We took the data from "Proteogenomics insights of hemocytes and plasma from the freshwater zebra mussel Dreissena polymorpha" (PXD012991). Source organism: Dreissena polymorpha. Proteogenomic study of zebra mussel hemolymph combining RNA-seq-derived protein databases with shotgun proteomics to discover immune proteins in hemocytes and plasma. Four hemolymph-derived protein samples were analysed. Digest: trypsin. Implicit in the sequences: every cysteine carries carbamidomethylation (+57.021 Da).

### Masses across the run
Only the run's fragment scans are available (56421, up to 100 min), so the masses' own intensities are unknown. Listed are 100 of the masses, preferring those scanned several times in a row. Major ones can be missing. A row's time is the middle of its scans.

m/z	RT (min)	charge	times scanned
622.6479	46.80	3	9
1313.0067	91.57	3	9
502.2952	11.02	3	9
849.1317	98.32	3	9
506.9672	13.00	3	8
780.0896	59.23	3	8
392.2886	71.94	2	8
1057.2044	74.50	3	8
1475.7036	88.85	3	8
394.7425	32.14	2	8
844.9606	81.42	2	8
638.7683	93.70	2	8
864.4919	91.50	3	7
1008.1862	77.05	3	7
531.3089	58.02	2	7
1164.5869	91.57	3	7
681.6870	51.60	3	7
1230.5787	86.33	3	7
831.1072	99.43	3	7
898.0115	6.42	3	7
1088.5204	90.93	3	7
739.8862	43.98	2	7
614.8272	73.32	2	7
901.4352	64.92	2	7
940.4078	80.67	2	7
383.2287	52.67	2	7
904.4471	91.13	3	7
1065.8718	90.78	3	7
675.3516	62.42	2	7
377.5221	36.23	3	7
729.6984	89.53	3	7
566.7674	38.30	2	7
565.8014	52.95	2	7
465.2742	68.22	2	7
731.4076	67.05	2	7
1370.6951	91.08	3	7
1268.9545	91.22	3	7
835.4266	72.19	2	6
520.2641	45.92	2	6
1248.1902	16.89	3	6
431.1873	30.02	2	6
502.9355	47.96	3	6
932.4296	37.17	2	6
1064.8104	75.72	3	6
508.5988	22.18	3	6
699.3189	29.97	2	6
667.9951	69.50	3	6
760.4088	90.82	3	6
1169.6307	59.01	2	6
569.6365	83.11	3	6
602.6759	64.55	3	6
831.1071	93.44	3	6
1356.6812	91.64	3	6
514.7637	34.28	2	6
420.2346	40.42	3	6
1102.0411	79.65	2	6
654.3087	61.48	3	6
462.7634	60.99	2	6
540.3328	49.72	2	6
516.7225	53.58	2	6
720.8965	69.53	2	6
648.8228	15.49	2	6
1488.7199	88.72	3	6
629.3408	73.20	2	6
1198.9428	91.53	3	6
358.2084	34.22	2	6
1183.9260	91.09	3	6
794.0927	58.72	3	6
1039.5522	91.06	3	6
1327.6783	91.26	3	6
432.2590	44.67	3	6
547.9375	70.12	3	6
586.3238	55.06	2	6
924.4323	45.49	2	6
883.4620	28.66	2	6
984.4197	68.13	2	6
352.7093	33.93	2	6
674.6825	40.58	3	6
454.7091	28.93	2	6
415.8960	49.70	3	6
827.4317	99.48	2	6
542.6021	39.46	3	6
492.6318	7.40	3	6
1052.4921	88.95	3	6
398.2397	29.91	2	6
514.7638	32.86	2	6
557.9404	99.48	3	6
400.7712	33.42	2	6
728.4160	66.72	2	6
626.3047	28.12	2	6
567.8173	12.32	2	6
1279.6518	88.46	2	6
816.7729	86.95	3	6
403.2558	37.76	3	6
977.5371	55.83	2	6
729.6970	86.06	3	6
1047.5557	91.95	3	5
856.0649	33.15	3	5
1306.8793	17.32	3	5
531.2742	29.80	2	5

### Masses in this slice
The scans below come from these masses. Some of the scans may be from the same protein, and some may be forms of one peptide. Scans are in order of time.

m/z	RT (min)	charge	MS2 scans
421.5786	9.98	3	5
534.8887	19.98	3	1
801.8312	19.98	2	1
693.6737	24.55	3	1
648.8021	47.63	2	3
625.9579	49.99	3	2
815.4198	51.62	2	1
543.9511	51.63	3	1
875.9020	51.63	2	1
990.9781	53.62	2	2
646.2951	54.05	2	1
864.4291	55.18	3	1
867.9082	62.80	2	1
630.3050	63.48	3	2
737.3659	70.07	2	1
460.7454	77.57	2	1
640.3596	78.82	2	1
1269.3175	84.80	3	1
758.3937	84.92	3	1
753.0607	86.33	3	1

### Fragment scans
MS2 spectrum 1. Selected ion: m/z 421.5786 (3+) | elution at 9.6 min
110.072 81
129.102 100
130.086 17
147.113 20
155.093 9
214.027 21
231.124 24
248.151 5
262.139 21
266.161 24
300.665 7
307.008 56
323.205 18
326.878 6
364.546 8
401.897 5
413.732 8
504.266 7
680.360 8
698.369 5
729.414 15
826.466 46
Best match: no reliable match

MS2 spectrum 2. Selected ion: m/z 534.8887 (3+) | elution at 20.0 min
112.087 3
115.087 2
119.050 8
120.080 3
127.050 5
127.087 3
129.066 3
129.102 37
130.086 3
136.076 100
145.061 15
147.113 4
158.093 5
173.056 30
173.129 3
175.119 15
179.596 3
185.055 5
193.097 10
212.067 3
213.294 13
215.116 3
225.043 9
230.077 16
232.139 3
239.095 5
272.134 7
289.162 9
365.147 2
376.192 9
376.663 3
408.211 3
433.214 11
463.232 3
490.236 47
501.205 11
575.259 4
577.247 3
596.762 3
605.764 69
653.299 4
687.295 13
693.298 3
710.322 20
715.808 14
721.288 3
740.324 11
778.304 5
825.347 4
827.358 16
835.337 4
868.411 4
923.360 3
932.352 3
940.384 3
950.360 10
Best match: DGGYGGRDDGYGGSGGR (0.99)
From: Uncharacterized protein (DPMN_181086, A0A9D4DD59)
Marked peaks:
112.087	imm R-NH3
136.076	imm Y
145.061	a2
158.093	y1-NH3
173.056	b2
175.119	y1
179.596	y4-H2O²⁺
212.067	b3-H2O
215.116	y2-NH3
230.077	b3
232.139	y2
272.134	y3-NH3
289.162	y3
365.147	internal-YGGS
376.192	y4
433.214	y5
490.236	y6
577.247	y12²⁺
596.762	y13-H2O²⁺
605.764	y13²⁺
653.299	y7
687.295	y14²⁺
693.298	y8-NH3
710.322	y8
715.808	y15²⁺
778.304	b8
825.347	y9
932.352	b10-H2O
940.384	y10
950.360	b10

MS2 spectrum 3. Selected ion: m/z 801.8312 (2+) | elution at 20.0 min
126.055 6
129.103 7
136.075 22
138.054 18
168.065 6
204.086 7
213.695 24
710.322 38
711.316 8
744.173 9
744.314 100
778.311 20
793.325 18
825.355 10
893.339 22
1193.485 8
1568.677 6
The same neutral mass as scan 2, in a different charge state and at about the same time. Shared peaks include scan 2's b8, y8 and y9.
Best match: DGGYGGRDDGYGGSGGR (0.60)
From: Uncharacterized protein (DPMN_181086, A0A9D4DD59), if the peptide is right
Marked peaks:
136.075	imm Y
710.322	y8
744.314	y16²⁺
778.311	b8
793.325	parent-NH3²⁺
825.355	y9
893.339	b9
1193.485	y13-NH3

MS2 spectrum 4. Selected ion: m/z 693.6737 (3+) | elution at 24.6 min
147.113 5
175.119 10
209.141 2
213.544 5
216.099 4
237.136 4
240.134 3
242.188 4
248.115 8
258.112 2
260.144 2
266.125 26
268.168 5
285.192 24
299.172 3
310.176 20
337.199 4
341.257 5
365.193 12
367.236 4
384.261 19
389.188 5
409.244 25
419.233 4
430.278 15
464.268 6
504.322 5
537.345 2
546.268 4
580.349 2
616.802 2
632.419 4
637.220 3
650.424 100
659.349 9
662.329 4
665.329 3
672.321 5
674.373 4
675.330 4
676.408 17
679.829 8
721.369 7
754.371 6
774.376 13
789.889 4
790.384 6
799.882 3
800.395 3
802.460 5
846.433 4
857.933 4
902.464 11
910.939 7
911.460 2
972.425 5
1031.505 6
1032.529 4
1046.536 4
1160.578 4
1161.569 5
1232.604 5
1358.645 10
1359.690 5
Best match: GAHVVQEPTEEKDNDGVVR (0.99)
From: 4-hydroxyphenylpyruvate dioxygenase (DPMN_100231, A0A9D4LGE7)
Marked peaks:
175.119	y1
248.115	b3-H2O
266.125	b3
337.199	a4
365.193	b4
430.278	y4
464.268	b5
659.349	y6
679.829	y12²⁺
721.369	b7
774.376	y7
799.882	y14-NH3²⁺
800.395	b8-H2O
902.464	y8
1031.505	y9
1358.645	y12

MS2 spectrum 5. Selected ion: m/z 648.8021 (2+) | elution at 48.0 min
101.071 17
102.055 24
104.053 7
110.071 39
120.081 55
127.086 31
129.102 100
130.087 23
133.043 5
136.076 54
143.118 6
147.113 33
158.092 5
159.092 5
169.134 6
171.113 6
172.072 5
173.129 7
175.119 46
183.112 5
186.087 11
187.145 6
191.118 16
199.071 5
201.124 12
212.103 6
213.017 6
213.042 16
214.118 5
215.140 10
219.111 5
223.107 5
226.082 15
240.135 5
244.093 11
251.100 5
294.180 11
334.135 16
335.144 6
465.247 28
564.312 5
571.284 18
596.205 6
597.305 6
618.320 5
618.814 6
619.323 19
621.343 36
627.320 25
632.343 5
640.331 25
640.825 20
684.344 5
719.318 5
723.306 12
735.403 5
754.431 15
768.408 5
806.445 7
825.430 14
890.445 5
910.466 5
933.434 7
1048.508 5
Best match: ENNNGFGVGNFK (0.99)
From: 4-hydroxyphenylpyruvate dioxygenase (DPMN_100231, A0A9D4LGE7)
Marked peaks:
102.055	a1
120.081	imm F
129.102	y1-H2O
130.087	y1-NH3
147.113	y1
214.118	internal-GVG
226.082	b2-H2O
244.093	b2
294.180	y2
465.247	y4
564.312	y5
621.343	y6
768.408	y7
825.430	y8

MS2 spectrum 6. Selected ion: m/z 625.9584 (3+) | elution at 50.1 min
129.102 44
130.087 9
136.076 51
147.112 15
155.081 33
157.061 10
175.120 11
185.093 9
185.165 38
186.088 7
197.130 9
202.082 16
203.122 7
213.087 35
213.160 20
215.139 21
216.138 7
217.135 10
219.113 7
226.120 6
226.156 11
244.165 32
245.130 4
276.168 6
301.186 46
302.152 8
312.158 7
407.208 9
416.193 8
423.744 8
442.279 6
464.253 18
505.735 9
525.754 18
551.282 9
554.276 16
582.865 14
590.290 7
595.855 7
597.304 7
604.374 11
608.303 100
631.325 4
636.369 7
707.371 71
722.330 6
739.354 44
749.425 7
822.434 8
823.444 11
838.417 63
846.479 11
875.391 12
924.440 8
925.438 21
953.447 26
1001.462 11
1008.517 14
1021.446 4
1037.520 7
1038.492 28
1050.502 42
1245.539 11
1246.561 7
Best match: unidentified

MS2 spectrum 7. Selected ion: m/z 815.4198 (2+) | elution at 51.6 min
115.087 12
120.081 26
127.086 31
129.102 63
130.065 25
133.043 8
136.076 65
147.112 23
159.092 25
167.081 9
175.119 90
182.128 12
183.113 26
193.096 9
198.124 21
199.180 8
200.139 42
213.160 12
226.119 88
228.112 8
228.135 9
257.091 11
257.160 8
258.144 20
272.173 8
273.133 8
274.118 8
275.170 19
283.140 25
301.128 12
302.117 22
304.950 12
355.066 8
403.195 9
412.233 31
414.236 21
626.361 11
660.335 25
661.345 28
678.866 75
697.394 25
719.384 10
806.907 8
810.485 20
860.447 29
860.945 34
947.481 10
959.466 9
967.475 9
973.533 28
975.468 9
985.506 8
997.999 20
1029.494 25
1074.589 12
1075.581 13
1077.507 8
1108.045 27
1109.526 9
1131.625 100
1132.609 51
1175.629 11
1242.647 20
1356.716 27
Best match: WSPQGTYLATLHQK (0.99)
From: Eukaryotic translation initiation factor 3 subunit B (DPMN_035275, A0A9D4M701)
Marked peaks:
129.102	y1-H2O
136.076	imm Y
147.112	y1
159.092	imm W
257.160	y2-H2O
258.144	y2-NH3
274.118	b2
275.170	y2
283.140	internal-PQG
412.233	y3
626.361	y5
660.335	internal-PQGTYL
678.866	y12²⁺
697.394	y6
806.907	parent-NH3²⁺
810.485	y7
973.533	y8
1074.589	y9
1131.625	y10
1242.647	y11-NH3
1356.716	y12

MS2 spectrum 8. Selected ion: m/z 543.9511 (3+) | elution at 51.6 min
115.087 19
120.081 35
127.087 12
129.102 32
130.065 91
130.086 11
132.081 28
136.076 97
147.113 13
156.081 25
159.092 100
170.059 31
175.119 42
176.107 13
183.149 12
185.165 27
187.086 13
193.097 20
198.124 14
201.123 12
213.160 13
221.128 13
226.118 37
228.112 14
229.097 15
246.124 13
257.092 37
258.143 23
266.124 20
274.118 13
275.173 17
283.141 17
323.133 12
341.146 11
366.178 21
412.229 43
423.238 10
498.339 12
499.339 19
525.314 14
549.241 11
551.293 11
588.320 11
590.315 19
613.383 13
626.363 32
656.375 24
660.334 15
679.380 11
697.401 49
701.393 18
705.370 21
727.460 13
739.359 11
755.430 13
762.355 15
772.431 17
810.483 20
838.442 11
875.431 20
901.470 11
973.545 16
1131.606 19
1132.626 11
Same neutral mass as scan 7, at another charge and at about the same time. Shared peaks include scan 7's y1, y2, y3, y5, y6, y7, y8 and y10.
Best match: WSPQGTYLATLHQK (0.99)
From: Eukaryotic translation initiation factor 3 subunit B (DPMN_035275, A0A9D4M701)
Marked peaks:
129.102	y1-H2O
130.086	y1-NH3
136.076	imm Y
147.113	y1
159.092	imm W
246.124	a2
258.143	y2-NH3
274.118	b2
275.173	y2
283.141	internal-PQG
412.229	y3
423.238	internal-ATLH
525.314	y4
626.363	y5
660.334	internal-PQGTYL
679.380	y6-H2O
697.401	y6
810.483	y7
973.545	y8
1131.606	y10

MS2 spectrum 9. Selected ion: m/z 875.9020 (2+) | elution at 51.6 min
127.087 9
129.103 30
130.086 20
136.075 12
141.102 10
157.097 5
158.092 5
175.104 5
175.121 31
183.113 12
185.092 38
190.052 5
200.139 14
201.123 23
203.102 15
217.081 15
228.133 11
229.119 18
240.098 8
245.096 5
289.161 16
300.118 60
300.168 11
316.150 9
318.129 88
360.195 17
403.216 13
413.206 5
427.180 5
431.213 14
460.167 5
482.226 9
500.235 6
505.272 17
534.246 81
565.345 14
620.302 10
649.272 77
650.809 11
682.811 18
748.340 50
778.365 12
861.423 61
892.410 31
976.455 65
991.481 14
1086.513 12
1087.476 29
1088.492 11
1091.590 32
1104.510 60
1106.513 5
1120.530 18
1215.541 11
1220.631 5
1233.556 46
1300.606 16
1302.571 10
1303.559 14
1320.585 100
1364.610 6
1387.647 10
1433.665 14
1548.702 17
Best match: LWSPM[Oxidation]EVNSADAATSR (0.90)
From: Beta-hexosaminidase (DPMN_048373, A0A9D4DDB0)
Marked peaks:
158.092	y1-NH3
175.121	y1
300.168	b2
505.272	y5
620.302	y6
650.809	y13-CH4SO²⁺
682.811	y13²⁺
778.365	y8
892.410	y9
991.481	y10
1120.530	y11
1300.606	y13-CH4SO
1364.610	y13
1387.647	y14-CH4SO

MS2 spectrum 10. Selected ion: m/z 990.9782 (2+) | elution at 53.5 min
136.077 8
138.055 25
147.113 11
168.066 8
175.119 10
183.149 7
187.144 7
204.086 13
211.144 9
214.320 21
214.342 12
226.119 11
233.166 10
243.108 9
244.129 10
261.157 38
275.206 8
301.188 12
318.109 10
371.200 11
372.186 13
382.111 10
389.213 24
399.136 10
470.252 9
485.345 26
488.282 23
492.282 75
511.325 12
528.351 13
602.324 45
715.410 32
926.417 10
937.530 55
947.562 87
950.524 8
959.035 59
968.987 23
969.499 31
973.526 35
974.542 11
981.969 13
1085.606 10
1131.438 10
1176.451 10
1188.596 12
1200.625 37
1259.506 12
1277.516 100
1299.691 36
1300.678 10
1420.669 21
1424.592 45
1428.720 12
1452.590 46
Best match: no confident match

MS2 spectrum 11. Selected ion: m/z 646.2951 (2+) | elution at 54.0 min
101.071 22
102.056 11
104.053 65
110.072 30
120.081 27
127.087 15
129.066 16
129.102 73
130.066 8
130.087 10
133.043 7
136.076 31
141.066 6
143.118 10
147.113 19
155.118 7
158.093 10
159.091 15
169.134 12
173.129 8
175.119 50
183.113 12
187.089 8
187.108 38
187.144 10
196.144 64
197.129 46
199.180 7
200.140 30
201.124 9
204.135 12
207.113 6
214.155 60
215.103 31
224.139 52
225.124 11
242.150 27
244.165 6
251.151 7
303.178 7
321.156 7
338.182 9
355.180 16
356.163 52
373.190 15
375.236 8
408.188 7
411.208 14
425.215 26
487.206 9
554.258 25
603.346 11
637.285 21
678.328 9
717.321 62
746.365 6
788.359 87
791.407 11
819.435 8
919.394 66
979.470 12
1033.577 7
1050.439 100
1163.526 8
Best match: QLMMAYESYR (0.99)
From: Eukaryotic translation initiation factor 3 subunit B (DPMN_035275, A0A9D4M701)
Marked peaks:
101.071	a1
102.056	imm E
104.053	imm M
136.076	imm Y
158.093	y1-NH3
175.119	y1
214.155	a2
224.139	b2-H2O
225.124	b2-NH3
242.150	b2
321.156	y2-NH3
338.182	y2
355.180	b3-H2O
356.163	b3-NH3
373.190	b3
408.188	y3-NH3
425.215	y3
487.206	b4-NH3
554.258	y4
637.285	parent-H2O²⁺
717.321	y5
788.359	y6
919.394	y7
1050.439	y8
1163.526	y9

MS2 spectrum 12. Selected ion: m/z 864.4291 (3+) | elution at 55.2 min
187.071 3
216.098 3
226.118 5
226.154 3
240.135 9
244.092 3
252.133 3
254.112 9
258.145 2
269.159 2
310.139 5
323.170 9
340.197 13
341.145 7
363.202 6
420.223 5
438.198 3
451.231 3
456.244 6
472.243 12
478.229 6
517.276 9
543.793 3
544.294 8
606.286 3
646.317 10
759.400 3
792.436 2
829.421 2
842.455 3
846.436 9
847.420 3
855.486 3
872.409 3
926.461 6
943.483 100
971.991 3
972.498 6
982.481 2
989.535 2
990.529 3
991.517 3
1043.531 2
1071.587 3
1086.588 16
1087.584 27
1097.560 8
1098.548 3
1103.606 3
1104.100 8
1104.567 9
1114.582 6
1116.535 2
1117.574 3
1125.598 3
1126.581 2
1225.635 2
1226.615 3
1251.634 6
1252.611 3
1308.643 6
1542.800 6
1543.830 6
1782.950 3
Best match: unassigned

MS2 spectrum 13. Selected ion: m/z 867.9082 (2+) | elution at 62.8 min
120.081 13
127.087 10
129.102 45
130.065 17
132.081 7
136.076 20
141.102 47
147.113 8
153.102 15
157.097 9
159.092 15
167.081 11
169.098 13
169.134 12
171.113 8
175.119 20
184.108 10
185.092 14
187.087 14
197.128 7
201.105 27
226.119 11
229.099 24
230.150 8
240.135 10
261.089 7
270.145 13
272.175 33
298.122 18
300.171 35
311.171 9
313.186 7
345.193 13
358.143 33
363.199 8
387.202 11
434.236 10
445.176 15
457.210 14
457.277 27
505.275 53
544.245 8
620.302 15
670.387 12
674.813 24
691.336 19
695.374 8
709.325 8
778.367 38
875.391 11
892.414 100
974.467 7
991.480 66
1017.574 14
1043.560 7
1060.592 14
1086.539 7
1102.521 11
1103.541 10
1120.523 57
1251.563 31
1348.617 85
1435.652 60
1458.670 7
Compared with scan 9, the neutral mass is about 15.99 Da lighter. Recurring here: scan 9's b2, y1, y5, y6, y8, y9, y10 and y11. Shifted by that mass, divided by the ion's charge: scan 9's y13 to 1348.617, y13²⁺ to 674.813.
Best match: LWSPMEVNSADAATSR (0.99)
From: Beta-hexosaminidase (DPMN_048373, A0A9D4DDB0)
Marked peaks:
157.097	internal-SP-CO
159.092	imm W
167.081	internal-SP-H2O
175.119	y1
185.092	internal-SP
201.105	internal-PM-CO
229.099	internal-PM
261.089	internal-ME
272.175	a2
300.171	b2
358.143	internal-PME
363.199	y3
387.202	b3
434.236	y4
445.176	internal-SPME
457.210	internal-PMEV
505.275	y5
620.302	y6
674.813	y13²⁺
691.336	y7
709.325	y14-H2O²⁺
778.367	y8
875.391	y9-NH3
892.414	y9
991.480	y10
1102.521	y11-H2O
1120.523	y11
1251.563	y12
1348.617	y13
1435.652	y14

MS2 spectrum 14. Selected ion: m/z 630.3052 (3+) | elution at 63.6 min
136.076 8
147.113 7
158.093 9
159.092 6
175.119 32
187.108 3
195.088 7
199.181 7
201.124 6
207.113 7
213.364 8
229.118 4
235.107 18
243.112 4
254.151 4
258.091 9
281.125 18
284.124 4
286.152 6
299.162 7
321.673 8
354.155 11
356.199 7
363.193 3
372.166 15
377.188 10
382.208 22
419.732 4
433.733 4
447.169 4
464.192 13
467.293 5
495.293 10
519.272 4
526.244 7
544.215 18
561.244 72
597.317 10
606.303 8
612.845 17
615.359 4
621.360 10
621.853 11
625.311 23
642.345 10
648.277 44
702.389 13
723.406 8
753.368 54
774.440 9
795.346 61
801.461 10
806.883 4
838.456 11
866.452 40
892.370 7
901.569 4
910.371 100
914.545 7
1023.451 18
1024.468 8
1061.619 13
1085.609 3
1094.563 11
Best match: FSHPGVQLIDFSPCER (0.99)
From: Eukaryotic translation initiation factor 3 subunit B (DPMN_035275, A0A9D4M701)
Marked peaks:
158.093	y1-NH3
175.119	y1
201.124	internal-ID-CO
207.113	a2
229.118	internal-ID
235.107	b2
254.151	internal-PGV
258.091	internal-PC
281.125	y4²⁺
286.152	y2-H2O
354.155	b3-H2O
372.166	b3
377.188	b7²⁺
382.208	internal-PGVQ
433.733	b8²⁺
447.169	y3-NH3
464.192	y3
495.293	internal-PGVQL
526.244	b5
544.215	y4-NH3
561.244	y4
597.317	a6
625.311	b6
648.277	y5
753.368	b7
795.346	y6
838.456	a8
866.452	b8
892.370	y7-H2O
910.371	y7
1023.451	y8
1094.563	b10

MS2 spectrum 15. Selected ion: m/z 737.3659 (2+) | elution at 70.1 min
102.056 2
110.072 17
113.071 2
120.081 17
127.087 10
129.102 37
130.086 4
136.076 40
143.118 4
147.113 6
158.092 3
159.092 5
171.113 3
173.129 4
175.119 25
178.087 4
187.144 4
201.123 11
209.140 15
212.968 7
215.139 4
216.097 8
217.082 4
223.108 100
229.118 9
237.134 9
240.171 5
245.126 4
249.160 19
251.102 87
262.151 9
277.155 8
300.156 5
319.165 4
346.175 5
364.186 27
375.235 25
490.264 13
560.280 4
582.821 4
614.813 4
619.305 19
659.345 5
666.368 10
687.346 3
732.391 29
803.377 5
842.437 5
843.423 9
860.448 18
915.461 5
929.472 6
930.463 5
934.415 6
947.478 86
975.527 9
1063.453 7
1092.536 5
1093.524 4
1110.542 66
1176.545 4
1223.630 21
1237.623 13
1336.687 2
Best match: SYLYSQLEDLSR (0.99)
From: Luciferin 4-monooxygenase (DPMN_095851, A0A9D4L8N8)
Marked peaks:
102.056	imm E
136.076	imm Y
158.092	y1-NH3
173.129	internal-LS-CO
175.119	y1
201.123	internal-LS
216.097	internal-SQ
223.108	a2
229.118	internal-DL
245.126	y2-NH3
249.160	internal-YL-CO
251.102	b2
262.151	y2
277.155	internal-YL
346.175	b3-H2O
364.186	b3
375.235	y3
490.264	y4
619.305	y5
732.391	y6
842.437	y7-H2O
843.423	y7-NH3
860.448	y7
929.472	y8-H2O
947.478	y8
1092.536	y9-H2O
1093.524	y9-NH3
1110.542	y9
1223.630	y10

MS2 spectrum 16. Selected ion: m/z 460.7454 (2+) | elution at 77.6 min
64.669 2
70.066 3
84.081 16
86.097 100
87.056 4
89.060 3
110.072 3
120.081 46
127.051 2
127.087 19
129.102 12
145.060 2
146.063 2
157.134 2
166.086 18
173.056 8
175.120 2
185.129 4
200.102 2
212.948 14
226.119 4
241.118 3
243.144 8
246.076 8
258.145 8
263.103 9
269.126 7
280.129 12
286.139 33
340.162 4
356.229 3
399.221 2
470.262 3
Best match: [Carbamyl]-EIIEFAR (0.85)
From: Beta-hexosaminidase (DPMN_048373, A0A9D4DDB0)
Marked peaks:
86.097	imm L/I
120.081	imm F
145.060	a1
173.056	b1
175.120	y1
258.145	a2
286.139	b2
399.221	b3

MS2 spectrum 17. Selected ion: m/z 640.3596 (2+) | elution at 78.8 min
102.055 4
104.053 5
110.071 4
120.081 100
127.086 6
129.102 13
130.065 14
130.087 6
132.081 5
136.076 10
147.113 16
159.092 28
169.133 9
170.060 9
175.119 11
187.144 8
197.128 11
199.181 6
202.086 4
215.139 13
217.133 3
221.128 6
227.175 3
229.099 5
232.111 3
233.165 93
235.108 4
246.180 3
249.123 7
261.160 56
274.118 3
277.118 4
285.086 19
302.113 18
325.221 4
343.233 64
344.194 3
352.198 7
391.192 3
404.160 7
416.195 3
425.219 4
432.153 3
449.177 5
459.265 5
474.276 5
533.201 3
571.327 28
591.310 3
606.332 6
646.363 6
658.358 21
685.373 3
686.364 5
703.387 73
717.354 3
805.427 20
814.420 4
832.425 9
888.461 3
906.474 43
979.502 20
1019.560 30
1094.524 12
Best match: FLITFSPMPVK (0.99)
From: Eukaryotic translation initiation factor 3 subunit B (DPMN_035275, A0A9D4M701)
Marked peaks:
104.053	imm M
120.081	imm F
129.102	y1-H2O
130.087	y1-NH3
147.113	y1
169.133	internal-PV-CO
187.144	internal-IT-CO
197.128	internal-PV
199.181	internal-LI-CO
215.139	internal-IT
221.128	internal-TF-CO
227.175	internal-LI
229.099	internal-PM
233.165	a2
235.108	internal-FS
246.180	y2
249.123	internal-TF
261.160	b2
325.221	y3-H2O
343.233	y3
425.219	internal-PMPV
474.276	y4
571.327	y5
658.358	y6
805.427	y7
888.461	y8-H2O
906.474	y8
1019.560	y9
Likely interfering peptide: WDFEPFGNIR, 2+, precursor 640.81. Ions: y1 175.119, b2 302.113, y4 459.265, y5 606.332, y6 703.387, y7 832.425, y8 979.502, y9 1094.524

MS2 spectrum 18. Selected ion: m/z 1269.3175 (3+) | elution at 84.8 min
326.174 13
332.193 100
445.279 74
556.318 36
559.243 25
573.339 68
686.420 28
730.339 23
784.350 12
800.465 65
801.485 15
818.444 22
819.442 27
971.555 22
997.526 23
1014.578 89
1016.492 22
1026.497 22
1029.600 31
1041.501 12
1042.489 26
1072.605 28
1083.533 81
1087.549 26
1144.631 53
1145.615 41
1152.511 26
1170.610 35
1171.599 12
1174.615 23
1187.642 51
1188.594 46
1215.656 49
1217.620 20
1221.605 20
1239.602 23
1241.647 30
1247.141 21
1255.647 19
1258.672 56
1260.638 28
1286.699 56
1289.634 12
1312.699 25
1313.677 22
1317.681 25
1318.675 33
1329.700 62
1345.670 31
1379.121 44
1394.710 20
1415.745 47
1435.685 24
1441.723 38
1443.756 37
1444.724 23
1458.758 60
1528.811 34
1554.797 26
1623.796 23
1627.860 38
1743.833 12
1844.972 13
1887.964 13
Best match: [Acetyl]-KSQIQEYVDYYGGAGVQHIALNTDNVIQAVSNLR (0.20); or K[Acetyl]SQIQEYVDYYGGAGVQHIALNTDNVIQAVSNLR (0.15)
The doubt is over which residue is modified.
From: 4-hydroxyphenylpyruvate dioxygenase (DPMN_100231, A0A9D4LGE7), if the peptide is right
Marked peaks, taking the likeliest candidate:
730.339	b11²⁺
1145.615	y22²⁺
1247.141	y24-NH3²⁺
1255.647	y24²⁺
1289.634	b23²⁺
1312.699	y12-NH3
1329.700	y12
1394.710	y26²⁺
1443.756	y13
1444.724	b26-H2O²⁺
1627.860	y15

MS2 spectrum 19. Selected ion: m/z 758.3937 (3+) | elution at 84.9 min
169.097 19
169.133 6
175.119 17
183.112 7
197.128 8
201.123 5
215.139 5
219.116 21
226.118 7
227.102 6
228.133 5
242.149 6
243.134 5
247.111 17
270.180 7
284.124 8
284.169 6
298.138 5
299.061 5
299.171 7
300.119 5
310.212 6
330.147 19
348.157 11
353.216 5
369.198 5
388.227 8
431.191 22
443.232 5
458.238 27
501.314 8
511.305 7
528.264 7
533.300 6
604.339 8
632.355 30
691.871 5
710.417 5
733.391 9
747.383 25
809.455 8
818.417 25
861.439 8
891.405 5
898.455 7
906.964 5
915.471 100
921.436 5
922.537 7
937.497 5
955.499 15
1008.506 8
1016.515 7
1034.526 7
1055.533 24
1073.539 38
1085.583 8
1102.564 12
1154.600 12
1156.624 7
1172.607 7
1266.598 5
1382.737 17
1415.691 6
Best match: M[Oxidation]VTLPAFDPEAYLNAIVQHK (0.90)
From: Luciferin 4-monooxygenase (DPMN_095851, A0A9D4L8N8)
Marked peaks:
183.112	b2-CH4SO
219.116	a2
247.111	b2
284.169	y2
298.138	internal-PEA
299.171	internal-LNA
330.147	b3-H2O
348.157	b3
431.191	internal-PAFD
443.232	b4-H2O
691.871	y12²⁺
809.455	y7
898.455	y16-NH3²⁺
906.964	y16²⁺
922.537	y8
1382.737	y12

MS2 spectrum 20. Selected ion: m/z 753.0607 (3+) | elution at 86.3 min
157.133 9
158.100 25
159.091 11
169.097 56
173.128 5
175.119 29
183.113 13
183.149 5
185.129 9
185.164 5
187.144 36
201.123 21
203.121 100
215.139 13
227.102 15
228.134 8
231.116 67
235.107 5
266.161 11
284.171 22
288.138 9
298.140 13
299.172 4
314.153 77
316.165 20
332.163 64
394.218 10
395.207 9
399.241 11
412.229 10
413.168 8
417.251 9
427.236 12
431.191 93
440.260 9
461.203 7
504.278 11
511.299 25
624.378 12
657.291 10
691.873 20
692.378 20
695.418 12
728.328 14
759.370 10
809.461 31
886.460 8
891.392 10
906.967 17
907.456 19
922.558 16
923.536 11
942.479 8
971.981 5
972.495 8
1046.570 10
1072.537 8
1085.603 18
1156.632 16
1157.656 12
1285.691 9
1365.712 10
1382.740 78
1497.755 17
Relative to scan 19, the neutral mass is about 16.00 Da lighter. The peaks in common include that scan's y2, y7, y12, y12²⁺ and y16²⁺. Shifted by that mass: that scan's b2 to 231.116, b3 to 332.163.
Best match: MVTLPAFDPEAYLNAIVQHK (0.99)
From: Luciferin 4-monooxygenase (DPMN_095851, A0A9D4L8N8)
Marked peaks:
157.133	internal-AI-CO
169.097	internal-PA
173.128	internal-VT-CO
183.113	internal-VT-H2O
185.129	internal-AI
187.144	internal-TL-CO
201.123	internal-VT
203.121	a2
215.139	internal-TL
227.102	internal-PE
228.134	internal-LN
231.116	b2
235.107	internal-AY
266.161	y2-H2O
284.171	y2
298.140	internal-PEA
299.172	internal-LNA
314.153	b3-H2O
316.165	internal-PAF
332.163	b3
394.218	y3-H2O
395.207	y3-NH3
412.229	y3
413.168	internal-DPEA
427.236	b4-H2O
431.191	internal-PAFD
461.203	internal-PEAY
511.299	y4
624.378	y5
657.291	internal-PAFDPE
691.873	y12²⁺
692.378	y12²⁺+i
695.418	y6
809.461	y7
906.967	y16²⁺
1085.603	y9
1285.691	y11
1365.712	y12-NH3
1382.740	y12
1497.755	y13

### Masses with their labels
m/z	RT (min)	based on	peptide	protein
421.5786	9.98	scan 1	unknown	-
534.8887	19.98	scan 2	DGGYGGRDDGYGGSGGR	Uncharacterized protein (A0A9D4DD59)
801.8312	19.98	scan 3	DGGYGGRDDGYGGSGGR (uncertain)	Uncharacterized protein (A0A9D4DD59), if the peptide is right
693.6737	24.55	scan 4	GAHVVQEPTEEKDNDGVVR	4-hydroxyphenylpyruvate dioxygenase (A0A9D4LGE7)
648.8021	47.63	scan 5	ENNNGFGVGNFK	4-hydroxyphenylpyruvate dioxygenase (A0A9D4LGE7)
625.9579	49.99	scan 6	unknown	-
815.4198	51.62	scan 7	WSPQGTYLATLHQK	Eukaryotic translation initiation factor 3 subunit B (A0A9D4M701)
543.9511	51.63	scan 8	WSPQGTYLATLHQK	Eukaryotic translation initiation factor 3 subunit B (A0A9D4M701)
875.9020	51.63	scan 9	LWSPM[Oxidation]EVNSADAATSR	Beta-hexosaminidase (A0A9D4DDB0)
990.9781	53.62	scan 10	unknown	-
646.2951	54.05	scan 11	QLMMAYESYR	Eukaryotic translation initiation factor 3 subunit B (A0A9D4M701)
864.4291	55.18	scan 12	unknown	-
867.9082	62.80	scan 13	LWSPMEVNSADAATSR	Beta-hexosaminidase (A0A9D4DDB0)
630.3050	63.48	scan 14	FSHPGVQLIDFSPCER	Eukaryotic translation initiation factor 3 subunit B (A0A9D4M701)
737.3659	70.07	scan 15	SYLYSQLEDLSR	Luciferin 4-monooxygenase (A0A9D4L8N8)
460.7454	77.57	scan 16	[Carbamyl]-EIIEFAR	Beta-hexosaminidase (A0A9D4DDB0)
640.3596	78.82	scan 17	FLITFSPMPVK	Eukaryotic translation initiation factor 3 subunit B (A0A9D4M701)
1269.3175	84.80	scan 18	[Acetyl]-KSQIQEYVDYYGGAGVQHIALNTDNVIQAVSNLR (only a guess)	4-hydroxyphenylpyruvate dioxygenase (A0A9D4LGE7), if the peptide is right
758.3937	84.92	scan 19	M[Oxidation]VTLPAFDPEAYLNAIVQHK	Luciferin 4-monooxygenase (A0A9D4L8N8)
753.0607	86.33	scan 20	MVTLPAFDPEAYLNAIVQHK	Luciferin 4-monooxygenase (A0A9D4L8N8)

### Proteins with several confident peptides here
- Scans 4 and 5: 2 peptides of 4-hydroxyphenylpyruvate dioxygenase (DPMN_100231, A0A9D4LGE7). These scans cover residues 115-133 and 356-367 of its 383 residues. Scan 18 may belong here too.
- Scans 7, 8, 11, 14 and 17: 4 peptides of Eukaryotic translation initiation factor 3 subunit B (DPMN_035275, A0A9D4M701). These scans cover residues 229-242, 258-284 and 651-660 of its 713 residues.
- Scans 9, 13 and 16: 2 peptides of Beta-hexosaminidase (DPMN_048373, A0A9D4DDB0). These scans cover residues 264-270 and 503-518 of its 546 residues.
- Scans 15, 19 and 20: 2 peptides of Luciferin 4-monooxygenase (DPMN_095851, A0A9D4L8N8). These scans cover residues 84-95 and 281-300 of its 556 residues.